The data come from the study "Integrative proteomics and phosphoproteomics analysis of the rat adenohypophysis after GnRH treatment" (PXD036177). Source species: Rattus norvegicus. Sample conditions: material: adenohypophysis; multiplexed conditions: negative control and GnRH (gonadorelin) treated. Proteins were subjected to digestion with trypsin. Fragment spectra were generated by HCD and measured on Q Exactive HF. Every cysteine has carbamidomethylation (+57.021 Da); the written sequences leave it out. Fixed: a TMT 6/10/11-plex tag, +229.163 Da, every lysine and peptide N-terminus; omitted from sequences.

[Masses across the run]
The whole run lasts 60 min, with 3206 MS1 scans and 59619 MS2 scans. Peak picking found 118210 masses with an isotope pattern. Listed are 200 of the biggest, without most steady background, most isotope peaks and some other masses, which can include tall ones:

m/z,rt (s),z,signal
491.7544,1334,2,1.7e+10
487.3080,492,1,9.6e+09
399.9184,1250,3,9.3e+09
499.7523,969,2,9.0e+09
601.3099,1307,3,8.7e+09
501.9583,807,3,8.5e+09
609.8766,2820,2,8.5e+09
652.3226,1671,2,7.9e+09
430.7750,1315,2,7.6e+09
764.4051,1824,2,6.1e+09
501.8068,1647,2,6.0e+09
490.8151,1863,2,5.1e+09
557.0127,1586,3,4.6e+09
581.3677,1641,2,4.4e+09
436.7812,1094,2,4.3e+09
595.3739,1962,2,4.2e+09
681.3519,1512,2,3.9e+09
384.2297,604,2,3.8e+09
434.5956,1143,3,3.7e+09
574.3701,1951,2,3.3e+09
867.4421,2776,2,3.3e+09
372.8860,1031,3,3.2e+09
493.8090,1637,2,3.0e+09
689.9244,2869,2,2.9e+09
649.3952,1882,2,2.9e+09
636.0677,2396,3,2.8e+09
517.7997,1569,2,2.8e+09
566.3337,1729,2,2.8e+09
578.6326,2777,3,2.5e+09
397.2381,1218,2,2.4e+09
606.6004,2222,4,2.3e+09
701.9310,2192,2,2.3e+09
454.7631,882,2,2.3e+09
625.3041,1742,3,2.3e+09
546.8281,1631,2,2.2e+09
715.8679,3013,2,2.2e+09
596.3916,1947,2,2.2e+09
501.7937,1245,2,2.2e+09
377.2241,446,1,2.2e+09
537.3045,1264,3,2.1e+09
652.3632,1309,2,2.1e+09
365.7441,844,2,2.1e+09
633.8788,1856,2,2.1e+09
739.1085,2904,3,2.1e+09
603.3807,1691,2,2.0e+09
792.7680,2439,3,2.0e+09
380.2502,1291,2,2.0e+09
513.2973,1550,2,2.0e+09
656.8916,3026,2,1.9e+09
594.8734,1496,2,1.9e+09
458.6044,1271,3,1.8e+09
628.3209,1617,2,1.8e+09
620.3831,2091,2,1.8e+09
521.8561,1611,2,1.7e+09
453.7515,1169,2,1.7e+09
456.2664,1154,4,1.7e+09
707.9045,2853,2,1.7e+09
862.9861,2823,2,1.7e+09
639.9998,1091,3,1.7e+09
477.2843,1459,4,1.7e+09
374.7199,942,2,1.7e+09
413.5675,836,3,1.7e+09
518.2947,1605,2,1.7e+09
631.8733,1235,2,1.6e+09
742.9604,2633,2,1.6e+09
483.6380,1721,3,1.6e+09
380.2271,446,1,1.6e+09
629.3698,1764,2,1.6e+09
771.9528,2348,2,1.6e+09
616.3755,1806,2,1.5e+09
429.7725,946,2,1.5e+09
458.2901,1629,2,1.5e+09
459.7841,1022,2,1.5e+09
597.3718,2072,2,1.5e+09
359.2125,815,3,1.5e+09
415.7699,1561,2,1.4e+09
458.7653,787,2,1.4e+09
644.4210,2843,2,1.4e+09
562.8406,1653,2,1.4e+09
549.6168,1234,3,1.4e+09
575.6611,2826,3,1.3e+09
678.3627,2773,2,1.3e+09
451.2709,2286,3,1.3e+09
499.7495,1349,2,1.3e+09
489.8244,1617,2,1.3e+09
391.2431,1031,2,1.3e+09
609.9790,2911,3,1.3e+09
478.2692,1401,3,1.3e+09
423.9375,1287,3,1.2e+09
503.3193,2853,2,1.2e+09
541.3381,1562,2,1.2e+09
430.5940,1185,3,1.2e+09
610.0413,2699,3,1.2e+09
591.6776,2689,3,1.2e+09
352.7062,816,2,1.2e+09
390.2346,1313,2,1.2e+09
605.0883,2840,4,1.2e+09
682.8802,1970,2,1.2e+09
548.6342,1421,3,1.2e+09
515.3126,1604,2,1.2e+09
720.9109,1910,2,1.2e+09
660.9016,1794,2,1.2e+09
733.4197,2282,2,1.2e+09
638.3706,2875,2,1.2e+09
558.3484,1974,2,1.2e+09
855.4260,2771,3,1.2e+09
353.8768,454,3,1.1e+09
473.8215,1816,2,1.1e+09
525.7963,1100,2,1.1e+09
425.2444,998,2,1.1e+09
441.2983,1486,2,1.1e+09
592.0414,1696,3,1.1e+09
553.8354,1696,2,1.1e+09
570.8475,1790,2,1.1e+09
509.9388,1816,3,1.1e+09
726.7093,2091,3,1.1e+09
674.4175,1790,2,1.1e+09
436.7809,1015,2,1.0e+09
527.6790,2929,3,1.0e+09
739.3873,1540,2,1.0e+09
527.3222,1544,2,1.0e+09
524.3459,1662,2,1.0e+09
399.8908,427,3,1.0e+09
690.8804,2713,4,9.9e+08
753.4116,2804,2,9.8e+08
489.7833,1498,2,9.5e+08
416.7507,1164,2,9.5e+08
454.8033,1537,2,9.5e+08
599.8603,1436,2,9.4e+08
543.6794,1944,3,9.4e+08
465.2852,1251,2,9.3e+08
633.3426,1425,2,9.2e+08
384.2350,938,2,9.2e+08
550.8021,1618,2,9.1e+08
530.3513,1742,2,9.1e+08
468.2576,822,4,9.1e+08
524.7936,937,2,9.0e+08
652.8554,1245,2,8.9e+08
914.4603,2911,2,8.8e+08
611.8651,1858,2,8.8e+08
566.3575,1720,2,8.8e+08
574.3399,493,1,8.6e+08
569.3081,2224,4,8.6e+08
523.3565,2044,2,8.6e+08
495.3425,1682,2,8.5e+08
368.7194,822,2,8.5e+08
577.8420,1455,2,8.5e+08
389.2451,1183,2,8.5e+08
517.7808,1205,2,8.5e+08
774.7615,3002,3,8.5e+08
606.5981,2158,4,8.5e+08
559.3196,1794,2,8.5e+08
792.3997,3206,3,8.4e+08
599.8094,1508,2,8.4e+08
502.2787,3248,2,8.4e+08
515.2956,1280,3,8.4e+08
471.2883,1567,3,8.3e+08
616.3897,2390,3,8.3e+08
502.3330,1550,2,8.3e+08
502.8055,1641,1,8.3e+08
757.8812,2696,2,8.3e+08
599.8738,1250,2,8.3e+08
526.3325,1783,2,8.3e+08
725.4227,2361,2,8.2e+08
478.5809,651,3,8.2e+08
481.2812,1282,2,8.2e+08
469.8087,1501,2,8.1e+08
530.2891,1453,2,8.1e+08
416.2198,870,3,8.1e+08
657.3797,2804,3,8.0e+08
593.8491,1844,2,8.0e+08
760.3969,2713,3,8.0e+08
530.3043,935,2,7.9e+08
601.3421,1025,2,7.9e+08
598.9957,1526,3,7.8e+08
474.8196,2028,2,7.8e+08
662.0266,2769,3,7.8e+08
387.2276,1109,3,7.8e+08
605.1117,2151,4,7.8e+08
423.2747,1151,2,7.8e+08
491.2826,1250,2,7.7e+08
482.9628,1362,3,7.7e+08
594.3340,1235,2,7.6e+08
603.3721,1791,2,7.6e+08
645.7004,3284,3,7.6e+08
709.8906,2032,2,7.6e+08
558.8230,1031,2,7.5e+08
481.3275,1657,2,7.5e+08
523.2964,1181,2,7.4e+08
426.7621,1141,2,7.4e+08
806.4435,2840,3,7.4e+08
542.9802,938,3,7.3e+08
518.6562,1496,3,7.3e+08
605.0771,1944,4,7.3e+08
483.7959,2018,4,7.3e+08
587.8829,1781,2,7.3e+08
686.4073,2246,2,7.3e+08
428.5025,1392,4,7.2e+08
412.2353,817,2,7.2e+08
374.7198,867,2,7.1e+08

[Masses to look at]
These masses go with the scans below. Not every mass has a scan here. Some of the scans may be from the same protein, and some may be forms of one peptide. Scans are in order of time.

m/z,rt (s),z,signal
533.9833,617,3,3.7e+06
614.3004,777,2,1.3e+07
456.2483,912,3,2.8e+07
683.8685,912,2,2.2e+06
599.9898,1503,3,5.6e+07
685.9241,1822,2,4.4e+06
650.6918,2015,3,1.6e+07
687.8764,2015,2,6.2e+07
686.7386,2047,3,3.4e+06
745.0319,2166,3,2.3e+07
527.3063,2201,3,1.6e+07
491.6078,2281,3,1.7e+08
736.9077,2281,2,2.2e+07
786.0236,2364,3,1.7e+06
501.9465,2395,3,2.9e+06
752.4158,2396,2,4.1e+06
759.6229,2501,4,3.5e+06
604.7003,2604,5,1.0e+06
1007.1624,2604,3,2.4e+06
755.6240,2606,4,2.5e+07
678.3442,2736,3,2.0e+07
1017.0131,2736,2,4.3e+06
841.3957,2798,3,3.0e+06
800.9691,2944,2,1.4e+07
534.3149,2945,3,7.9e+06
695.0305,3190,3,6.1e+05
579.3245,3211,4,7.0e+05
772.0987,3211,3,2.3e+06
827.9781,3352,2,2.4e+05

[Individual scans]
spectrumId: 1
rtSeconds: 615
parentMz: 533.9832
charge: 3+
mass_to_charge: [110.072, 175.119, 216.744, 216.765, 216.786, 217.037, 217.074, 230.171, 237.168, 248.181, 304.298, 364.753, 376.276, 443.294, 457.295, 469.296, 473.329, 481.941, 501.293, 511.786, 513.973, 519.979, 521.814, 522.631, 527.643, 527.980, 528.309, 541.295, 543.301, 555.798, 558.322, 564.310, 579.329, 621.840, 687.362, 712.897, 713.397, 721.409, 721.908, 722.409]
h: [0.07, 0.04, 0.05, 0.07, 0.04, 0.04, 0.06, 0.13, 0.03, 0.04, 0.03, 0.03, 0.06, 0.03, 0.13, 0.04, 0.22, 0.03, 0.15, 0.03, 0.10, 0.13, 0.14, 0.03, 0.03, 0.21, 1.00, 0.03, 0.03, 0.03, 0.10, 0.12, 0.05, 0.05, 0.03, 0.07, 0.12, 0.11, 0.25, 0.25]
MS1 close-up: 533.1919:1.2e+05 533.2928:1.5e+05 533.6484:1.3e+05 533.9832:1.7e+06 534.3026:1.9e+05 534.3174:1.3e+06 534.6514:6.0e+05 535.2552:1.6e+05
Peak assignments: 230.171 is intact tag | 237.168 is y2++ | 364.753 is y4++ | 376.276 is y1 | 443.294 is b2 | 457.295 is y6++ | 473.329 is y2 | 521.814 is y7++ | 527.980 is parent-H2O+++ | 528.309 is parent-NH3+++ | 541.295 is b3-NH3 | 555.798 is b8-NH3++ | 558.322 is b3 | 564.310 is b8++ | 579.329 is y8++ | 687.362 is b4
Peptide call: GRDEANVRPK
Assignment confidence: secure
Source protein: G protein-coupled receptor associated sorting protein 2 (Gprasp2, D4A542)

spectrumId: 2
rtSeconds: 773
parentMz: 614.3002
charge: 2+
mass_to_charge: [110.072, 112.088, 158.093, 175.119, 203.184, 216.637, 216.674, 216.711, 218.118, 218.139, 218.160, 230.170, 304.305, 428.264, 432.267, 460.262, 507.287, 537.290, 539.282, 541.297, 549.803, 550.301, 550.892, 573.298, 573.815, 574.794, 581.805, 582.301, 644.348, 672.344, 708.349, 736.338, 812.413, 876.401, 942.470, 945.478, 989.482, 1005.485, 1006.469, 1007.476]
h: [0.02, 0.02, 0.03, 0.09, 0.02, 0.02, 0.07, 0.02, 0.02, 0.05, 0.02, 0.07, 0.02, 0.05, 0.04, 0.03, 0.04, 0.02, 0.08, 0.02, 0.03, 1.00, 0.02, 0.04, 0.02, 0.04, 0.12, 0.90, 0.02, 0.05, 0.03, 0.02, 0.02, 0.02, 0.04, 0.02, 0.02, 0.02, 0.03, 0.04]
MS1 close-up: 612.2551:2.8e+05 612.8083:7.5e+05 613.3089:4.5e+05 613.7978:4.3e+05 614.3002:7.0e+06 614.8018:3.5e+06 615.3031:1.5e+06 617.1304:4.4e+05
Peak assignments: 112.088 is immonium R-NH3 | 158.093 is y1-NH3 | 175.119 is y1 | 230.170 is intact tag | 428.264 is y4-CH4SO | 432.267 is a2 | 460.262 is b2 | 582.301 is parent-CH4SO++ | 672.344 is b4-CH4SO | 736.338 is b4 | 876.401 is b6-CH4SO | 989.482 is b7-CH4SO
Peptide call: TEM[Oxidation]EM[Oxidation]GLR
Assignment confidence: probable
Source protein: Hexokinase-1 (Hk1, P05708)

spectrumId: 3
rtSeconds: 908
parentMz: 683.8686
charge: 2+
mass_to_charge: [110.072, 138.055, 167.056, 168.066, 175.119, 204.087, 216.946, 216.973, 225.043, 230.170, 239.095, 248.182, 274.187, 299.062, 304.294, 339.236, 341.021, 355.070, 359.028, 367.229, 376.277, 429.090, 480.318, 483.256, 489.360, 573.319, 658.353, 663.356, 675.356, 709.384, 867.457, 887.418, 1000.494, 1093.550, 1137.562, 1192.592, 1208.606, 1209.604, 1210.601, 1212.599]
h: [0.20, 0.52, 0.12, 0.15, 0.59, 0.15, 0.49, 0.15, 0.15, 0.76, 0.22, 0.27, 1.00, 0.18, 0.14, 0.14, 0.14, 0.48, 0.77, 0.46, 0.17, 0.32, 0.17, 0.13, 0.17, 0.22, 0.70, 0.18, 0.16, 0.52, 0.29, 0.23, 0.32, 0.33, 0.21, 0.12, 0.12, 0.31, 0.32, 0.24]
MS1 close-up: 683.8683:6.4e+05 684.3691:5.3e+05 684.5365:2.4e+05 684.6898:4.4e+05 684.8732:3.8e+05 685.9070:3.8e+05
Peak assignments: 110.072 is immonium H | 175.119 is y1 | 230.170 is intact tag | 274.187 is y2 | 339.236 is a1 | 367.229 is b1 | 480.318 is b2 | 483.256 is y4-NH3 | 658.353 is y6 | 675.356 is parent-NH3++ | 709.384 is b4 | 867.457 is b6 | 887.418 is y8 | 1093.550 is b8
Peptide call: HINDSAPEVR
Assignment confidence: secure
Source protein: Cytoskeleton-associated protein 5 (Ckap5, A0A8I6ALB1)

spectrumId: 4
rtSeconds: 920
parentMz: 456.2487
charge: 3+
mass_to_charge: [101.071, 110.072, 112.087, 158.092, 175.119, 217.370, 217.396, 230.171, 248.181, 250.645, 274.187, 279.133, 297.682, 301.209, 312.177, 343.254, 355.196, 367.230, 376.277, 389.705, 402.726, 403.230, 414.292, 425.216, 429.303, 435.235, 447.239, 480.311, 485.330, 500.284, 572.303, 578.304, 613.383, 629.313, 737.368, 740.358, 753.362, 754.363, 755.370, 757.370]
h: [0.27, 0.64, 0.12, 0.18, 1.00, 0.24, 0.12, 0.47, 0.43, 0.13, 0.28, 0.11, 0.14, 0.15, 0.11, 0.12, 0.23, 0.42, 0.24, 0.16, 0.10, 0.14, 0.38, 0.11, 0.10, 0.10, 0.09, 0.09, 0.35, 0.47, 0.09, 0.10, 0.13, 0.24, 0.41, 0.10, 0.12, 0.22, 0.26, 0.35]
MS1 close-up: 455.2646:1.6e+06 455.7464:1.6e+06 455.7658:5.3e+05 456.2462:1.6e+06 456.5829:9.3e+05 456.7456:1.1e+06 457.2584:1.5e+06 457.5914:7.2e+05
The same neutral mass as scan 3, at another charge and at about the same time. The peaks in common include scan 3's b1, b2, y1 and y2.
Peak assignments: 110.072 is immonium H | 112.087 is immonium R-NH3 | 158.092 is y1-NH3 | 175.119 is y1 | 230.171 is intact tag | 250.645 is y4++ | 274.187 is y2 | 297.682 is b3++ | 355.196 is b4++ | 367.230 is b1 | 389.705 is b5-H2O++ | 403.230 is y3 | 480.311 is b2 | 500.284 is y4 | 755.370 is y7-H2O
Peptide call: HINDSAPEVR
Assignment confidence: secure
Source protein: Cytoskeleton-associated protein 5 (Ckap5, A0A8I6ALB1)

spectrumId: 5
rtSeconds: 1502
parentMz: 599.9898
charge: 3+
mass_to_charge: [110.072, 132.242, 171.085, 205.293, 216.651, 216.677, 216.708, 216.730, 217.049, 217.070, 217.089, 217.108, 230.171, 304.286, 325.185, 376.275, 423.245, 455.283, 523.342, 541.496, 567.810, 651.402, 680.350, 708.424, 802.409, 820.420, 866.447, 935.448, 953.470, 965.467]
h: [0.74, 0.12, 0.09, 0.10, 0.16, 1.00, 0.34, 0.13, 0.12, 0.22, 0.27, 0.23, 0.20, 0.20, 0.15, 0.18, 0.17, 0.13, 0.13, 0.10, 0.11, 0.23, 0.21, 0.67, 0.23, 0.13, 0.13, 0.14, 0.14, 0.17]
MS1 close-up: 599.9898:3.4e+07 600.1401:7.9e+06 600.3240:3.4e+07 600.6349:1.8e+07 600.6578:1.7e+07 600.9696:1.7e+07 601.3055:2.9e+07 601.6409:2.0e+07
Peak assignments: 110.072 is immonium H | 230.171 is intact tag | 376.275 is y1 | 423.245 is y6++ | 523.342 is y2 | 651.402 is y4 | 680.350 is b4 | 708.424 is y5 | 866.447 is b6 | 953.470 is b7
Peptide call: YASEVSSHGGAFK
Assignment confidence: secure
Source protein: Signal recognition particle subunit SRP68 (Srp68, A0A8I6G2B2)

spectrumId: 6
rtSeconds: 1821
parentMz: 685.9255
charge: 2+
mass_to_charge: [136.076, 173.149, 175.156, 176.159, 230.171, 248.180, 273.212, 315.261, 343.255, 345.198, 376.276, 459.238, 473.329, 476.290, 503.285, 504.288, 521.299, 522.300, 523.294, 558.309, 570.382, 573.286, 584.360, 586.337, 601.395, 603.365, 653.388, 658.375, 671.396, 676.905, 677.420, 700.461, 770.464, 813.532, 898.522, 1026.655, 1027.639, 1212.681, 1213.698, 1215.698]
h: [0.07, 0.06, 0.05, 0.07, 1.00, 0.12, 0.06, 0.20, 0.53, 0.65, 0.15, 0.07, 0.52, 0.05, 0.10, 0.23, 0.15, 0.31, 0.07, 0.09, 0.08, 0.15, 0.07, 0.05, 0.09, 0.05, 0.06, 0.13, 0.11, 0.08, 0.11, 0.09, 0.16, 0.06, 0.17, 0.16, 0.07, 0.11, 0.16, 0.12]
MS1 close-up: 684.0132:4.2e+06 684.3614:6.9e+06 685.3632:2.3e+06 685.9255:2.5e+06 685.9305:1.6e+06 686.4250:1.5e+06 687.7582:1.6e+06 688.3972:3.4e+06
Peak assignments: 230.171 is intact tag | 345.198 is b1 | 376.276 is y1 | 459.238 is b2 | 473.329 is y2 | 558.309 is b3 | 584.360 is y3-NH3 | 601.395 is y3 | 653.388 is b4-H2O | 671.396 is b4 | 677.420 is parent-NH3++ | 700.461 is y4 | 770.464 is b5 | 813.532 is y5 | 898.522 is b6 | 1026.655 is y7
Peptide call: N[Deamidated]NVLVQPK
Assignment confidence: secure
Source protein: Small G protein signaling modulator 2 (Sgsm2, A0A0U1RS33)

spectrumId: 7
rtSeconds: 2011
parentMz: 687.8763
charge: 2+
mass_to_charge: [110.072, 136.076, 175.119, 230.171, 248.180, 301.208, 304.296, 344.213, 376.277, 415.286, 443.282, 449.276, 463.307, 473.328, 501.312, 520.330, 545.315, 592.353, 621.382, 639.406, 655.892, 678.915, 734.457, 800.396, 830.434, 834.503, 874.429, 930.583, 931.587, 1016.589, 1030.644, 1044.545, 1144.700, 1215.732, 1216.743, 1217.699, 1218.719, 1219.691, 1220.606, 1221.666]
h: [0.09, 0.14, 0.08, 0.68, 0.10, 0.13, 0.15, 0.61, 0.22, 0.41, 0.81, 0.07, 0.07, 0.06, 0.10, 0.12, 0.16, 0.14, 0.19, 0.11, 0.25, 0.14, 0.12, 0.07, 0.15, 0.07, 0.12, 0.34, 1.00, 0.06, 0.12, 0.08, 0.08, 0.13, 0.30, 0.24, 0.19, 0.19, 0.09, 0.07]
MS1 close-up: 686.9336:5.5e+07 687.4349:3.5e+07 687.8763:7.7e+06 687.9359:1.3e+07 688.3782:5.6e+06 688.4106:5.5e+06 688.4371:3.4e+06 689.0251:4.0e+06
Peak assignments: 175.119 is y1 | 230.171 is intact tag | 501.312 is y5 | 545.315 is b3 | 830.434 is y8 | 874.429 is b6 | 1044.545 is b8
Peptide call: SIDAEELGVGR
Assignment confidence: probable
Source protein: Small G protein signaling modulator 2 (Sgsm2, A0A0U1RS33)
Probable co-eluting peptide: NVPVITGSK/2 at m/z 686.93, with 376.277 is y1 | 443.282 is b2 | 463.307 is y2 | 520.330 is y3 | 639.406 is b4 | 734.457 is y5 | 930.583 is y7

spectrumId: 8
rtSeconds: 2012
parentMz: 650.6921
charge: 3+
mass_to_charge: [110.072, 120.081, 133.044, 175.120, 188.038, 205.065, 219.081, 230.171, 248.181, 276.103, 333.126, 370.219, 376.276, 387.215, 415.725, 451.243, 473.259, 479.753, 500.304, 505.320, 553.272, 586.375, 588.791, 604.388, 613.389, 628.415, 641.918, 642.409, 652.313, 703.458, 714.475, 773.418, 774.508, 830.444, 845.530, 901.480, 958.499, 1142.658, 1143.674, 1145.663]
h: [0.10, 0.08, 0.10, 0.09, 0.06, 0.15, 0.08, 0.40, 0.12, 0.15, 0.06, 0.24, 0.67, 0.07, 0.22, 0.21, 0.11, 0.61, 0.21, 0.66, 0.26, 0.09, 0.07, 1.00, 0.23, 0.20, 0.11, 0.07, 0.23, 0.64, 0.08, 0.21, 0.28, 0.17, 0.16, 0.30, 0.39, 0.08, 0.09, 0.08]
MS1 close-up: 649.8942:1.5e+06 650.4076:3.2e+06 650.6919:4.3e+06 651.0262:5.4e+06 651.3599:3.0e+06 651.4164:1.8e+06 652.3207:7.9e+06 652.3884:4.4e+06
Peak assignments: 133.044 is immonium C(cam) | 205.065 is int GM[Oxidation] | 219.081 is int M[Oxidation]A | 230.171 is intact tag | 276.103 is int AGM[Oxidation] | 333.126 is int GAGM[Oxidation] | 376.276 is y1 | 500.304 is b3 | 505.320 is y2 | 586.375 is y3-H2O | 604.388 is y3 | 613.389 is b4 | 703.458 is y4 | 773.418 is b5 | 830.444 is b6 | 845.530 is y6 | 901.480 is b7 | 958.499 is b8
Peptide call: AAQLCGAGM[Oxidation]AAVVEK
Assignment confidence: secure
Source protein: Hexokinase-1 (Hk1, P05708)

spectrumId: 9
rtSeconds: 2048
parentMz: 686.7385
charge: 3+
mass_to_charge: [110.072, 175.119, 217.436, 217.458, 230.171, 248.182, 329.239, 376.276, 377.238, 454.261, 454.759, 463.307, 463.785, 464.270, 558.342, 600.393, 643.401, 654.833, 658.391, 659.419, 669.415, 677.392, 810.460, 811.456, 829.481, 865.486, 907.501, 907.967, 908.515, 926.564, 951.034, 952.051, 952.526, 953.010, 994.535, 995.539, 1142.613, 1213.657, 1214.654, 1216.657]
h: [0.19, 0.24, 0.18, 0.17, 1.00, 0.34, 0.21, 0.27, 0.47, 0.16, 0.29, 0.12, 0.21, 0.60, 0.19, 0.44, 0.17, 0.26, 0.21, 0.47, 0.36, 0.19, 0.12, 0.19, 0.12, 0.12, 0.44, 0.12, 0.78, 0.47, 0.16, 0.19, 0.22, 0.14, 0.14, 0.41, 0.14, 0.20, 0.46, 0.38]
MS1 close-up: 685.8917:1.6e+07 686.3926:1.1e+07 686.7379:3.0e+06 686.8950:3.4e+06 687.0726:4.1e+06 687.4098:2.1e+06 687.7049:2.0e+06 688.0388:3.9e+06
Peak assignments: 175.119 is y1 | 230.171 is intact tag | 329.239 is b1 | 463.785 is y6++ | 865.486 is y15++ | 926.564 is y6
Peptide call: VGSLSSSVSVPAKPER
Assignment confidence: uncertain
Source protein: Zinc finger CCCH domain-containing protein 14 (Zc3h14, Q7TMD5), if the peptide is right

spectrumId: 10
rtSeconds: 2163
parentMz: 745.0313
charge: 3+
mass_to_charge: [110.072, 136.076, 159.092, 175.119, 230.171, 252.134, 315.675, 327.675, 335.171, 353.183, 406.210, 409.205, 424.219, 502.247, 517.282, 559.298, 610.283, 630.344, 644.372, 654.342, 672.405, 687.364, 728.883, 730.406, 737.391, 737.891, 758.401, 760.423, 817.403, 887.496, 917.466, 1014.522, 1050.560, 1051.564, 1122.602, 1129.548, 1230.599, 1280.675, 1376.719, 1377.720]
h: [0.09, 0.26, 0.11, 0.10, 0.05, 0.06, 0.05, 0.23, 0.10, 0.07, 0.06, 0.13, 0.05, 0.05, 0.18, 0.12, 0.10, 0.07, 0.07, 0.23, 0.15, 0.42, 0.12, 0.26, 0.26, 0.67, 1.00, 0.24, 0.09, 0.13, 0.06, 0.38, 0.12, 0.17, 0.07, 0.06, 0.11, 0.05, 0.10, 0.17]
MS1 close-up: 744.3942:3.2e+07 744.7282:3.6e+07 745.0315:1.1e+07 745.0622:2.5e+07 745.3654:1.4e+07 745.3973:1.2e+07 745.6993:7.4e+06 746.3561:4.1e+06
Peak assignments: 110.072 is immonium H | 136.076 is immonium Y | 159.092 is immonium W | 175.119 is y1 | 230.171 is intact tag | 327.675 is b4++ | 409.205 is b5++ | 502.247 is b6++ | 517.282 is b3 | 610.283 is b8++ | 644.372 is y5 | 654.342 is b4 | 817.403 is b5 | 917.466 is y8 | 1014.522 is y9 | 1129.548 is y10 | 1230.599 is y11
Peptide call: TADHYWTDPSADELVQR
Assignment confidence: secure
Source protein: Small G protein signaling modulator 2 (Sgsm2, A0A0U1RS33)
Probable co-eluting peptide: NTNAGAPPGTAYQSPLSLSR/3 at m/z 744.39, with 630.344 is b4 | 672.405 is y6 | 687.364 is b5 | 758.401 is b6 | 887.496 is y8 | 1050.560 is y9 | 1376.719 is y13

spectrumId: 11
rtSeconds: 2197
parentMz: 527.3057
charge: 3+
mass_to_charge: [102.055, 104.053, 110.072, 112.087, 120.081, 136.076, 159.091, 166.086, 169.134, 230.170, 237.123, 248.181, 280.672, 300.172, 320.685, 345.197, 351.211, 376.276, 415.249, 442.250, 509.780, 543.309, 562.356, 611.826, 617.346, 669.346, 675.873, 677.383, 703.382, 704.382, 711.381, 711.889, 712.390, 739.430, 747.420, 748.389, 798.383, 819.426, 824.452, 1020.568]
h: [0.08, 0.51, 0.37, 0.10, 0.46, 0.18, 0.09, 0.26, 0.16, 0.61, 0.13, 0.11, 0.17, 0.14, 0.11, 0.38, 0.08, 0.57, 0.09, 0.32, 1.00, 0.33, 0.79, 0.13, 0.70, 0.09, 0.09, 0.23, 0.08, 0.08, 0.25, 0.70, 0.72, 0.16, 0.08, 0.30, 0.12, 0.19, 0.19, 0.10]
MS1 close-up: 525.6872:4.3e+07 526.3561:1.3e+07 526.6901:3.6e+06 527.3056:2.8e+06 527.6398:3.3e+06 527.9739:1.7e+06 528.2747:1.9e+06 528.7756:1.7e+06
Peak assignments: 112.087 is immonium R-NH3 | 120.081 is immonium F | 159.091 is immonium W | 230.170 is intact tag | 280.672 is b3++ | 320.685 is b4-NH3++ | 376.276 is y1 | 509.780 is b7++ | 543.309 is b3-NH3 | 562.356 is y2 | 677.383 is y3 | 739.430 is b5-NH3 | 824.452 is y4 | 1020.568 is y6
Peptide call: SSRPVFDWK
Assignment confidence: secure
Source protein: Glutaryl-CoA dehydrogenase, mitochondrial (Gcdh, A6IY64)

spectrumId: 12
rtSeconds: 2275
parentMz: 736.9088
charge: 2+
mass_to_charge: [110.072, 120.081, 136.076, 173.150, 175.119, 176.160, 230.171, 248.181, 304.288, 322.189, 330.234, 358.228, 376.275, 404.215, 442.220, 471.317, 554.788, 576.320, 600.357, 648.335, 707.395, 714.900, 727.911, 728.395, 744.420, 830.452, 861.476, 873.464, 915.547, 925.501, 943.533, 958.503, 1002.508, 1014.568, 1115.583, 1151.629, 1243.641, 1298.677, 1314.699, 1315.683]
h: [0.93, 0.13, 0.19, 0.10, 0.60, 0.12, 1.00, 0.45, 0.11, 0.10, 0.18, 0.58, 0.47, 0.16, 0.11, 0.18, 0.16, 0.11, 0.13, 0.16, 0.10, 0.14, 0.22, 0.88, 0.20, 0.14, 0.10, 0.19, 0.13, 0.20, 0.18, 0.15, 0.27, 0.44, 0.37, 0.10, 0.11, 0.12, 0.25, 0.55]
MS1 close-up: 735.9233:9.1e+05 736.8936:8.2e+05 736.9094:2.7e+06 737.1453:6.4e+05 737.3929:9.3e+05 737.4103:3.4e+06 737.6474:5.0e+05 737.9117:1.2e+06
Peak assignments: 110.072 is immonium H | 120.081 is immonium F | 175.119 is y1 | 230.171 is intact tag | 322.189 is y2 | 330.234 is a1 | 358.228 is b1 | 442.220 is y3-NH3 | 471.317 is b2 | 576.320 is b8++ | 600.357 is b3 | 727.911 is parent-H2O++ | 728.395 is parent-NH3++ | 744.420 is y6 | 830.452 is b5 | 873.464 is y7 | 943.533 is b6 | 1002.508 is y8 | 1014.568 is b7 | 1115.583 is y9 | 1151.629 is b8 | 1298.677 is b9
Peptide call: QIEETLAHFR
Assignment confidence: secure
Source protein: Hexokinase-1 (Hk1, P05708)

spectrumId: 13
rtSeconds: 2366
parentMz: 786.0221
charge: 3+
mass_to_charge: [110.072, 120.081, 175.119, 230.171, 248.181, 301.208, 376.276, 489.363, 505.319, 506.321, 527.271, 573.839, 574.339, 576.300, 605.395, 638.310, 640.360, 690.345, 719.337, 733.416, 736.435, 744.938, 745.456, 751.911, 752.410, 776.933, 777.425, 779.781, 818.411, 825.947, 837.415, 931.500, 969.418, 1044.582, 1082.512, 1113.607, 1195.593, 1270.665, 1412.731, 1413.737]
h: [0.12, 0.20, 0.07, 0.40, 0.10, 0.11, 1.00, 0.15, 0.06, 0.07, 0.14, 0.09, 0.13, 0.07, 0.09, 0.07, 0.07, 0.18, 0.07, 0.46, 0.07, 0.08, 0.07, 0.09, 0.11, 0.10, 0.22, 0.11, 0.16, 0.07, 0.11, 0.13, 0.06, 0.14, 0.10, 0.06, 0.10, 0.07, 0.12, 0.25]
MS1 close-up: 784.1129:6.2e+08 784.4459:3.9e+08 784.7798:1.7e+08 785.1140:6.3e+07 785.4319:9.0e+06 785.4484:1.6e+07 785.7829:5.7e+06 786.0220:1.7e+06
Peak assignments: 110.072 is immonium H | 120.081 is immonium F | 175.119 is y1 | 230.171 is intact tag | 576.300 is b3 | 638.310 is y5 | 690.345 is b4 | 837.415 is b5
Peptide call: MSQNFPN[Deamidated]GGAMDTHFANMR
Assignment confidence: uncertain
Source protein: Small G protein signaling modulator 2 (Sgsm2, A0A0U1RS33), if the peptide is right

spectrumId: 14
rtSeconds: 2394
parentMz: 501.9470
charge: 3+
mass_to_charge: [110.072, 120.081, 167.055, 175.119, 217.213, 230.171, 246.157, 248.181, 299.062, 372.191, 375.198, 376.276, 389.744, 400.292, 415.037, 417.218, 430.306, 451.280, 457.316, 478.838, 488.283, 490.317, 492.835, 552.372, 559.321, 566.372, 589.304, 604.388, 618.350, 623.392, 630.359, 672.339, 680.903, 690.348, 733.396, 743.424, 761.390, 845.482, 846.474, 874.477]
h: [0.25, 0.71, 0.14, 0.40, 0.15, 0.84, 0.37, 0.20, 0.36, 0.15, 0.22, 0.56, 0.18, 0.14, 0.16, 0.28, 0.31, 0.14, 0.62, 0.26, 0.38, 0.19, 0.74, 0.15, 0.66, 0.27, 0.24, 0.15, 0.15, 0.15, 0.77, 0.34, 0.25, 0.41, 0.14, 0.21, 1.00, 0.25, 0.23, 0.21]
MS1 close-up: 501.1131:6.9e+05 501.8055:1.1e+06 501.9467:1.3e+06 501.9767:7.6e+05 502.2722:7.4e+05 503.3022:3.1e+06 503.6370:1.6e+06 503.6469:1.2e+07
Peak assignments: 175.119 is y1 | 230.171 is intact tag | 246.157 is y2 | 375.198 is y3 | 488.283 is y4 | 559.321 is y5 | 589.304 is b3 | 630.359 is y6 | 672.339 is b4-H2O | 690.348 is b4 | 733.396 is a5 | 761.390 is b5 | 846.474 is a6 | 874.477 is b6
Peptide call: ETETALAALEAR
Assignment confidence: secure
Source protein: Centrosomal protein 170B (Cep170b, D4A1G8)

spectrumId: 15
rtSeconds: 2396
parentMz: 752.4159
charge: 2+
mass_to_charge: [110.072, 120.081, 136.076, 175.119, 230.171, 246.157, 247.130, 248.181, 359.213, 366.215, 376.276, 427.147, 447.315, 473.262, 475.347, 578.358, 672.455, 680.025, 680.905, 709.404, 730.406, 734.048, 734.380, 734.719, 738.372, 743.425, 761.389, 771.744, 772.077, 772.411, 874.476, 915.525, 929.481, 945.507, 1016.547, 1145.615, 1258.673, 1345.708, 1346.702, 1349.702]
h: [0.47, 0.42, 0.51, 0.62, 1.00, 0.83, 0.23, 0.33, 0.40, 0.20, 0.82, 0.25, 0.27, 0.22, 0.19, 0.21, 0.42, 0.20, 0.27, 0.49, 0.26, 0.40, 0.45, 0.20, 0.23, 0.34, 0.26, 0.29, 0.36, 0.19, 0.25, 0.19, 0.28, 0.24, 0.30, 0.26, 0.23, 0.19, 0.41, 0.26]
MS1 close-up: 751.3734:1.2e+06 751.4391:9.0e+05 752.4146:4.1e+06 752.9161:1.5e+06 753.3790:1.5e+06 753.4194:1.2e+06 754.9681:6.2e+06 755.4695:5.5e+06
The same neutral mass as scan 14, in a different charge state and at about the same time. The peaks in common include that scan's b5, b6, y1 and y2.
Peak assignments: 175.119 is y1 | 230.171 is intact tag | 246.157 is y2 | 359.213 is b1 | 761.389 is b5 | 874.476 is b6 | 915.525 is y9 | 945.507 is b7 | 1016.547 is b8 | 1145.615 is y11 | 1258.673 is b10
Peptide call: ETETALAALEAR
Assignment confidence: secure
Source protein: Centrosomal protein 170B (Cep170b, D4A1G8)

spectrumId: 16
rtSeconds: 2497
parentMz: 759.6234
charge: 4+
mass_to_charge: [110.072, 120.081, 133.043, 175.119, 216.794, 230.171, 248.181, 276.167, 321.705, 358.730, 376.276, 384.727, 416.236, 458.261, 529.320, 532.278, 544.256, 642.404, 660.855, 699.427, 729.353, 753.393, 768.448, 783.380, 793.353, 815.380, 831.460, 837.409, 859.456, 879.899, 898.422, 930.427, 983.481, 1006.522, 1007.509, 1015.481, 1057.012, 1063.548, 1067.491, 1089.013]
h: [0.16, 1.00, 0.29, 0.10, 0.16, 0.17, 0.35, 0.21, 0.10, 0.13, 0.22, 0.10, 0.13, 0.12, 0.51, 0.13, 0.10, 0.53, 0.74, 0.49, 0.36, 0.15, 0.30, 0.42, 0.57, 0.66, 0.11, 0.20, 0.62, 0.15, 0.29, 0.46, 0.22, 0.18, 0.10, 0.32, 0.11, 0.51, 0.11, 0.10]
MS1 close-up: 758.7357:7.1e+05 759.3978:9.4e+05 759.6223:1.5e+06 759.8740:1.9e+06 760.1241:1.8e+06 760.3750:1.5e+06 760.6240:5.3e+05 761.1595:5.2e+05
Peak assignments: 110.072 is immonium H | 120.081 is immonium F | 133.043 is immonium C(cam) | 175.119 is y1 | 230.171 is intact tag | 416.236 is b2 | 529.320 is b3 | 642.404 is b4 | 699.427 is b5 | 831.460 is a6 | 859.456 is b6 | 1006.522 is b7 | 1063.548 is b8
Peptide call: GELLGCFGLTEPNHGSDP[Oxidation]GSMETRAR isolated at M+2
Assignment confidence: uncertain
Competing matches: GELLGCFGLTEPNHGSDPGSM[Oxidation]ETRAR isolated at M+2 (outside chance); GELLGCFGLTEP[Oxidation]NHGSDPGSMETRAR isolated at M+2 (outside chance)
These differ only in where the modification sits.
Source protein: Glutaryl-CoA dehydrogenase, mitochondrial (Gcdh, A6IY64)

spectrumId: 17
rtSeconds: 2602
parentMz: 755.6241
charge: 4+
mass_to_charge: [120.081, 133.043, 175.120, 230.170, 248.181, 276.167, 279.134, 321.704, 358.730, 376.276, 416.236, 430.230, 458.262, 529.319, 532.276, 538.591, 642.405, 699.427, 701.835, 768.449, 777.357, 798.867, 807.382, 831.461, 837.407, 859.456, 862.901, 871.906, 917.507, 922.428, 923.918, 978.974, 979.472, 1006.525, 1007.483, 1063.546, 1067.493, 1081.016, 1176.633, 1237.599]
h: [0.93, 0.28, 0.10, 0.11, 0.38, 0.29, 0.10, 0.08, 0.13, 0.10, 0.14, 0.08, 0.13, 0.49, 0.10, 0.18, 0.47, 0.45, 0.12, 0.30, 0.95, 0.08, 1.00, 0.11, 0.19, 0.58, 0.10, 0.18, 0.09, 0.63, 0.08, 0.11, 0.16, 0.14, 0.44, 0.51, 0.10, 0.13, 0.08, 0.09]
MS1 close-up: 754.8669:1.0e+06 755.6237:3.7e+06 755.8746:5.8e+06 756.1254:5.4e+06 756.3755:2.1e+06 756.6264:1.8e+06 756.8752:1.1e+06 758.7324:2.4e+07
Peak assignments: 120.081 is immonium F | 133.043 is immonium C(cam) | 175.120 is y1 | 230.170 is intact tag | 416.236 is b2 | 529.319 is b3 | 642.405 is b4 | 699.427 is b5 | 831.461 is a6 | 859.456 is b6 | 1006.525 is b7 | 1007.483 is b17++ | 1063.546 is b8 | 1176.633 is b9
Peptide call: GELLGCFGLTEPNHGSDPGSMETRAR isolated at M+2
Assignment confidence: probable
Source protein: Glutaryl-CoA dehydrogenase, mitochondrial (Gcdh, A6IY64)

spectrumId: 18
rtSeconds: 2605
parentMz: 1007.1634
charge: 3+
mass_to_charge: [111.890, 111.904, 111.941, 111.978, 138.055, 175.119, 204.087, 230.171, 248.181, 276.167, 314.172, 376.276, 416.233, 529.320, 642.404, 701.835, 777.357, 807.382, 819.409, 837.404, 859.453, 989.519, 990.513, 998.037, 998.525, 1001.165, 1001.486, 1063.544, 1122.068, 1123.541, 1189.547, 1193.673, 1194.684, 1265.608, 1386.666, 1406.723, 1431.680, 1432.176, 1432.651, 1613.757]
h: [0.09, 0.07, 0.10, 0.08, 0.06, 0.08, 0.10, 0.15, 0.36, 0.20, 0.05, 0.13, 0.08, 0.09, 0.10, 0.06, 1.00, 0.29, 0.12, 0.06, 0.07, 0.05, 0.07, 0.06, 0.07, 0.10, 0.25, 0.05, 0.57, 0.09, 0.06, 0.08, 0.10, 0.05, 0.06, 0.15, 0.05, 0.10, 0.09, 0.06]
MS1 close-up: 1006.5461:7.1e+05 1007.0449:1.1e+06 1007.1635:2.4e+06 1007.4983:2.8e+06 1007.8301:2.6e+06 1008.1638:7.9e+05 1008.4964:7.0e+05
Peak assignments: 175.119 is y1 | 230.171 is intact tag | 416.233 is b2 | 529.320 is b3 | 642.404 is b4 | 859.453 is b6 | 1063.544 is b8 | 1386.666 is b24++ | 1406.723 is b11
Peptide call: GELLGCFGLTEPNHGSDPGSMETRAR isolated at M+2
Assignment confidence: probable
Source protein: Glutaryl-CoA dehydrogenase, mitochondrial (Gcdh, A6IY64)

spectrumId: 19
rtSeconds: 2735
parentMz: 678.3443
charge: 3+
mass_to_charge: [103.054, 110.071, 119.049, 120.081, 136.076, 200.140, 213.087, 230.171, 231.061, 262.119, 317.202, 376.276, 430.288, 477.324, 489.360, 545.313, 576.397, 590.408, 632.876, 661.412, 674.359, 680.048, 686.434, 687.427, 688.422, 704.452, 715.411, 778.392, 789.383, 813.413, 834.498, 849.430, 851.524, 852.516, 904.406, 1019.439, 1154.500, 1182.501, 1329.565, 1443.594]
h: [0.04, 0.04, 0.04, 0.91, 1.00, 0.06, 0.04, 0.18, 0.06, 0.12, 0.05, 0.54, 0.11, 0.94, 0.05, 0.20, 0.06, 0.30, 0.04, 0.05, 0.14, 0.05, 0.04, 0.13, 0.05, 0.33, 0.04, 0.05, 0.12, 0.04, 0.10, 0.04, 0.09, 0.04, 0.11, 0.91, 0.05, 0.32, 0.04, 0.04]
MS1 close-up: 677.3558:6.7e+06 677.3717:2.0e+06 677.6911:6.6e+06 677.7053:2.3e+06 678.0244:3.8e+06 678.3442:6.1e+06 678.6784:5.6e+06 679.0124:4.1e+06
Peak assignments: 120.081 is immonium F | 136.076 is immonium Y | 230.171 is intact tag | 231.061 is int DD | 262.119 is int FN | 317.202 is b1 | 376.276 is y1 | 430.288 is b2 | 477.324 is y2 | 545.313 is b3 | 590.408 is y3 | 674.359 is b4 | 686.434 is y4-H2O | 687.427 is y4-NH3 | 704.452 is y4 | 789.383 is b5 | 834.498 is y5-NH3 | 851.524 is y5 | 904.406 is b6 | 1019.439 is b7 | 1154.500 is a8 | 1182.501 is b8 | 1329.565 is b9
Peptide call: SIDEDDDYFNLTK
Assignment confidence: secure
Source protein: Serine/threonine-protein phosphatase CPPED1 (Cpped1, Q66H71)

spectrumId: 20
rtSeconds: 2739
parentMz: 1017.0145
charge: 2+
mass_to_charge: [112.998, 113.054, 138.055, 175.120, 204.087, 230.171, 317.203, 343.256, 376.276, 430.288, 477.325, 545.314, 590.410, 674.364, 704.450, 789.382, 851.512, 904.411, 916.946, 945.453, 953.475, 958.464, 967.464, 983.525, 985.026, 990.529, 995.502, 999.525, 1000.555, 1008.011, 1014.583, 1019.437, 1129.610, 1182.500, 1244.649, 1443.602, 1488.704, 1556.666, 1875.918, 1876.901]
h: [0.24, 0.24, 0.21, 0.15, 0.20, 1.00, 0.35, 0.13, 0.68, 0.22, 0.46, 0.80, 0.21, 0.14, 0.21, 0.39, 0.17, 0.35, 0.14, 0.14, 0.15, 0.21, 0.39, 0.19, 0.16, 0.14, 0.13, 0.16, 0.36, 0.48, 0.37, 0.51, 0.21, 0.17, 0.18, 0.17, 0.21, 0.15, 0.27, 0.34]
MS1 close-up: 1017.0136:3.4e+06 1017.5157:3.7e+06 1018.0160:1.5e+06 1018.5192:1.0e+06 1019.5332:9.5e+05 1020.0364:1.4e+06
Same neutral mass as scan 19, in a different charge state and at about the same time. The peaks in common include scan 19's b6, b7, b8, y1, y2, y3, y4 and y5.
Peak assignments: 230.171 is intact tag | 317.203 is b1 | 376.276 is y1 | 430.288 is b2 | 477.325 is y2 | 545.314 is b3 | 590.410 is y3 | 674.364 is b4 | 704.450 is y4 | 789.382 is b5 | 851.512 is y5 | 904.411 is b6 | 1008.011 is parent-H2O++ | 1014.583 is y6 | 1019.437 is b7 | 1129.610 is y7 | 1182.500 is b8 | 1244.649 is y8 | 1443.602 is b10 | 1488.704 is y10
Peptide call: SIDEDDDYFNLTK
Assignment confidence: secure
Source protein: Serine/threonine-protein phosphatase CPPED1 (Cpped1, Q66H71)

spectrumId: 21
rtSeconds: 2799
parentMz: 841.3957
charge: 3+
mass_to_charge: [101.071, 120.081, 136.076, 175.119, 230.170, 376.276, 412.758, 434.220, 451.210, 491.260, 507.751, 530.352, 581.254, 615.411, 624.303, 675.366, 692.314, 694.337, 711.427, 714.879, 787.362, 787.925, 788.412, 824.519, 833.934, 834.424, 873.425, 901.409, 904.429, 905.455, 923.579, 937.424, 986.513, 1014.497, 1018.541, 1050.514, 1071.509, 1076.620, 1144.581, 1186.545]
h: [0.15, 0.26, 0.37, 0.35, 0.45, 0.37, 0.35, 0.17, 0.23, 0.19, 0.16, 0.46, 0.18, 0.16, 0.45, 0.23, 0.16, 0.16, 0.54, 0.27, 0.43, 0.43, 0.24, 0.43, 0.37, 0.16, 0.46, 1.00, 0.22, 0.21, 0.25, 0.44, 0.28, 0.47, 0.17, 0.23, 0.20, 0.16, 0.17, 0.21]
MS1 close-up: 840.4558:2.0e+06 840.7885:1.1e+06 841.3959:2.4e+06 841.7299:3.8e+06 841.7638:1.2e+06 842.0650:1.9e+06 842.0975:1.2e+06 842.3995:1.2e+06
Peak assignments: 101.071 is immonium Q | 136.076 is immonium Y | 175.119 is y1 | 230.170 is intact tag | 434.220 is y3 | 581.254 is y4 | 624.303 is b3 | 694.337 is y5 | 787.362 is b4 | 873.425 is y7-CH4SO | 901.409 is b5 | 937.424 is y7 | 986.513 is y8-CH4SO | 1014.497 is b6 | 1050.514 is y8 | 1071.509 is b7 | 1144.581 is y10-CH4SO | 1186.545 is b8
Peptide call: YCAYNIGDQSAINELM[Oxidation]QMR
Assignment confidence: probable
Competing matches: YCAYNIGDQSAINELMQM[Oxidation]R (outside chance)
These differ only in where the modification sits.
Source protein: Signal recognition particle subunit SRP68 (Srp68, A0A8I6G2B2)

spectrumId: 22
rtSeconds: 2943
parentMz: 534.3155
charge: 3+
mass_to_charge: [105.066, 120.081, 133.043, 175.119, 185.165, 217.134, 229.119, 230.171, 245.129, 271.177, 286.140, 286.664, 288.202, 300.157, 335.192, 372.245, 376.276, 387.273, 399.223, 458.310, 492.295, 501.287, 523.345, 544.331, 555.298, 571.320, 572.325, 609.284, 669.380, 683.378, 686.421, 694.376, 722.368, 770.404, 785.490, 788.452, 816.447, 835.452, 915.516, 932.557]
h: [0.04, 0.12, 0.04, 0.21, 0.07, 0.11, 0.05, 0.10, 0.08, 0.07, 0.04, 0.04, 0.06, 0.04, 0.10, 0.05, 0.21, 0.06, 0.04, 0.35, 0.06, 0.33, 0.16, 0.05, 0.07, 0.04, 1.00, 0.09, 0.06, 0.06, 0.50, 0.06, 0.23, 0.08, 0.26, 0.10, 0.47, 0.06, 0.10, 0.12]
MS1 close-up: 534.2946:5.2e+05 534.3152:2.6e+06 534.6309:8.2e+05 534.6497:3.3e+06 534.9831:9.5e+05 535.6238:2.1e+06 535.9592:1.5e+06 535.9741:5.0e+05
Peak assignments: 120.081 is immonium F | 175.119 is y1 | 217.134 is int PF-CO | 229.119 is int ID | 230.171 is intact tag | 245.129 is int PF | 271.177 is y2-NH3 | 286.140 is int DAV | 288.202 is y2 | 300.157 is int IDA | 372.245 is b2 | 387.273 is y3 | 399.223 is int VIDA | 458.310 is y4 | 501.287 is b3 | 544.331 is a4 | 572.325 is b4 | 669.380 is b5 | 686.421 is y6 | 785.490 is y7 | 788.452 is a6 | 816.447 is b6 | 915.516 is b7 | 932.557 is y8
Peptide call: AAEAPFVIDAVIR
Assignment confidence: secure
Source protein: Transmembrane protein 231 (Tmem231, Q5FVM1)

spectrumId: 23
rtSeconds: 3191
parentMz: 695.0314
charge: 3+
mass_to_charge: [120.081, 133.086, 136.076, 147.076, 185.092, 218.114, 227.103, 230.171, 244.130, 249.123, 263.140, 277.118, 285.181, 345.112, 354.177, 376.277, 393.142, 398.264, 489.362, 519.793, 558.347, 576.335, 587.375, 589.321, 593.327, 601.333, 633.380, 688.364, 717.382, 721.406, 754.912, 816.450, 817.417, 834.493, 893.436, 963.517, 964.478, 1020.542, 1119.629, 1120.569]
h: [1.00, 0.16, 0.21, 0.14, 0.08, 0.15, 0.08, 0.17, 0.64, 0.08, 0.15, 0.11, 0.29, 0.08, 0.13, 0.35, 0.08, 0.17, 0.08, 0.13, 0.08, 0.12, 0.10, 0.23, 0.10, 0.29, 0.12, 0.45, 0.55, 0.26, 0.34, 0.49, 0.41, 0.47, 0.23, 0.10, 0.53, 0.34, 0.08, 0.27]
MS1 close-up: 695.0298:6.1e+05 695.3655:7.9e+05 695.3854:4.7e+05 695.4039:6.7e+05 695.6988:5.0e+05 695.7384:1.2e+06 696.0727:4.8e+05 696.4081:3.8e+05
Peak assignments: 120.081 is immonium F | 185.092 is int SP | 227.103 is int PE | 230.171 is intact tag | 244.130 is y4-NH3++ | 249.123 is int FE-CO | 277.118 is int FE | 589.321 is b3 | 601.333 is y5 | 688.364 is y6 | 717.382 is b4 | 816.450 is b5 | 817.417 is y7 | 963.517 is b6 | 964.478 is y8 | 1020.542 is b7 | 1120.569 is y10
Peptide call: MIDQVFGVFESPELSR
Assignment confidence: secure
Source protein: Centrosomal protein 170B (Cep170b, D4A1G8)

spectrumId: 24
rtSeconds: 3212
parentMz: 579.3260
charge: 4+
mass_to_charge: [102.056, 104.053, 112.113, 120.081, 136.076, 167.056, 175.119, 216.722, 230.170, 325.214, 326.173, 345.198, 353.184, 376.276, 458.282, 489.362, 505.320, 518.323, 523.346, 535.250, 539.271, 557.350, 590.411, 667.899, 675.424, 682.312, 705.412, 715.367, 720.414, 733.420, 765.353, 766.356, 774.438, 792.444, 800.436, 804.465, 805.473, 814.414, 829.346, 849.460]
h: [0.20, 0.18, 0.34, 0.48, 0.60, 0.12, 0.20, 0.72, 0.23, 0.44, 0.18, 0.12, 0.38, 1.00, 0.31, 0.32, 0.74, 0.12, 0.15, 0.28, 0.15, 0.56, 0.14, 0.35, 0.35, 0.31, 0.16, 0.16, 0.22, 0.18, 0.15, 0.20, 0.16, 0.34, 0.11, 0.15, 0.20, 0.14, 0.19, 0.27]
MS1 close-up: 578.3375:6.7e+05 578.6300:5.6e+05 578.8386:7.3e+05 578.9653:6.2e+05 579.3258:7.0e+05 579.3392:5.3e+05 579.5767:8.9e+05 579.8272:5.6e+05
Peak assignments: 102.056 is immonium E | 104.053 is immonium M | 136.076 is immonium Y | 230.170 is intact tag | 345.198 is b1 | 376.276 is y1 | 458.282 is b2 | 489.362 is y2 | 557.350 is b3 | 590.411 is y3 | 667.899 is y11++ | 720.414 is b4 | 733.420 is y12++ | 849.460 is b5
Peptide call: DIVYEMGELGVLGPTIK and a sodium ion in place of a proton (+21.982 Da), position not fixed by the fragments
Assignment confidence: probable
Source protein: Glutaryl-CoA dehydrogenase, mitochondrial (Gcdh, A6IY64)

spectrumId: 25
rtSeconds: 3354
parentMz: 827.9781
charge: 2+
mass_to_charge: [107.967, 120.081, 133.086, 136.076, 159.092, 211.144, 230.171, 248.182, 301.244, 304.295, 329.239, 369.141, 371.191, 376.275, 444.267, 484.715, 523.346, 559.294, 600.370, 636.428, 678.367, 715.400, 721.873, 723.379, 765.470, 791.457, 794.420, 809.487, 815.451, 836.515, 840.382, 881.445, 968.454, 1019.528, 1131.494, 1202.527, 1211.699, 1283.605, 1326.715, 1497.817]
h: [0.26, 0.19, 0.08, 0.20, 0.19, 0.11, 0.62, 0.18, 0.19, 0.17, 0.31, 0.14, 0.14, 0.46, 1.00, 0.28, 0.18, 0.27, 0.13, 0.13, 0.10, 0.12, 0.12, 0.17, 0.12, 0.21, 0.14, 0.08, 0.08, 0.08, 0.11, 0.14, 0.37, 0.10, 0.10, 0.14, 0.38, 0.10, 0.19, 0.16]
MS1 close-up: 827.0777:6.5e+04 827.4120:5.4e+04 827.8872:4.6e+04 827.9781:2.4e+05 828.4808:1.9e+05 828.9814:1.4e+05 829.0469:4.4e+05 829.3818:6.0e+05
Peak assignments: 120.081 is immonium F | 230.171 is intact tag | 301.244 is a1 | 329.239 is b1 | 376.275 is y1 | 444.267 is b2 | 523.346 is y2 | 559.294 is b3 | 636.428 is y3 | 765.470 is y4 | 836.515 is y5 | 1019.528 is b7 | 1211.699 is y8 | 1326.715 is y9
Peptide call: VN[Deamidated]DFLAEIFK
Assignment confidence: secure
Source protein: Cytoskeleton-associated protein 5 (Ckap5, A0A8I6ALB1)

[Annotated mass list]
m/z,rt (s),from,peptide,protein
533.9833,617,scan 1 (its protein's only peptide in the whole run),GRDEANVRPK,Gprasp2 (rests on one peptide)
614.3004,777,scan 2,TEM[Oxidation]EM[Oxidation]GLR,Hk1
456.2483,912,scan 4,HINDSAPEVR,Ckap5
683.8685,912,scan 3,HINDSAPEVR,Ckap5
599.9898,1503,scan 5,YASEVSSHGGAFK,Srp68
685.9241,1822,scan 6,N[Deamidated]NVLVQPK,Sgsm2
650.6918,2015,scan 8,AAQLCGAGM[Oxidation]AAVVEK,Hk1
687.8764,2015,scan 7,SIDAEELGVGR,Sgsm2
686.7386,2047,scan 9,VGSLSSSVSVPAKPER (uncertain),"Zc3h14, if the peptide is right"
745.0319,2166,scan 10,TADHYWTDPSADELVQR,Sgsm2
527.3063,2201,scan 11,SSRPVFDWK,Gcdh
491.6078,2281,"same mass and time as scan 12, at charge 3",QIEETLAHFR,Hk1
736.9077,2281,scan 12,QIEETLAHFR,Hk1
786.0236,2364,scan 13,MSQNFPN[Deamidated]GGAMDTHFANMR (uncertain),"Sgsm2, if the peptide is right"
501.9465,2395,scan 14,ETETALAALEAR,Cep170b
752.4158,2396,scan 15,ETETALAALEAR,Cep170b
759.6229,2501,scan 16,GELLGCFGLTEPNHGSDP[Oxidation]GSMETRAR isolated at M+2 (site uncertain),Gcdh
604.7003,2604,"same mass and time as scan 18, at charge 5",GELLGCFGLTEPNHGSDPGSMETRAR isolated at M+2,Gcdh
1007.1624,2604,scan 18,GELLGCFGLTEPNHGSDPGSMETRAR isolated at M+2,Gcdh
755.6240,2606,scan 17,GELLGCFGLTEPNHGSDPGSMETRAR isolated at M+2,Gcdh
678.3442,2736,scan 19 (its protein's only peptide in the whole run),SIDEDDDYFNLTK,Cpped1 (rests on one peptide)
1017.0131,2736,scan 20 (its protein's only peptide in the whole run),SIDEDDDYFNLTK,Cpped1 (rests on one peptide)
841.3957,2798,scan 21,YCAYNIGDQSAINELM[Oxidation]QMR (site uncertain),Srp68
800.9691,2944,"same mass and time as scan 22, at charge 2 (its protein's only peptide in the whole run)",AAEAPFVIDAVIR,Tmem231 (rests on one peptide)
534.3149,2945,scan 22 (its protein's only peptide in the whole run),AAEAPFVIDAVIR,Tmem231 (rests on one peptide)
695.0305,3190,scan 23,MIDQVFGVFESPELSR,Cep170b
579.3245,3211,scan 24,"DIVYEMGELGVLGPTIK and a sodium ion in place of a proton (+21.982 Da), position not fixed by the fragments",Gcdh
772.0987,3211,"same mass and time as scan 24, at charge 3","DIVYEMGELGVLGPTIK and a sodium ion in place of a proton (+21.982 Da), position not fixed by the fragments",Gcdh
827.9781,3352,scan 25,VN[Deamidated]DFLAEIFK,Ckap5

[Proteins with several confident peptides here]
- Scans 2, 8 and 12: 3 peptides of Hexokinase-1 (Hk1, P05708). These scans cover residues 469-478, 493-500 and 830-844 of its 918 residues.
- Scans 3, 4 and 25: 2 peptides of Cytoskeleton-associated protein 5 (Ckap5, A0A8I6ALB1). These scans cover residues 447-456 and 1837-1846 of its 2040 residues.
- Scans 5 and 21: 2 peptides of Signal recognition particle subunit SRP68 (Srp68, A0A8I6G2B2). These scans cover residues 313-331 and 559-571 of its 693 residues.
- Scans 6, 7 and 10: 3 peptides of Small G protein signaling modulator 2 (Sgsm2, A0A0U1RS33). These scans cover residues 188-204, 263-270 and 402-412 of its 1050 residues. Scan 13 may belong here too.
- Scans 11, 16, 17, 18 and 24: 3 peptides of Glutaryl-CoA dehydrogenase, mitochondrial (Gcdh, A6IY64). These scans cover residues 52-60, 104-120 and 180-205 of its 447 residues.
- Scans 14, 15 and 23: 2 peptides of Centrosomal protein 170B (Cep170b, D4A1G8). These scans cover residues 585-600 and 910-921 of its 1575 residues.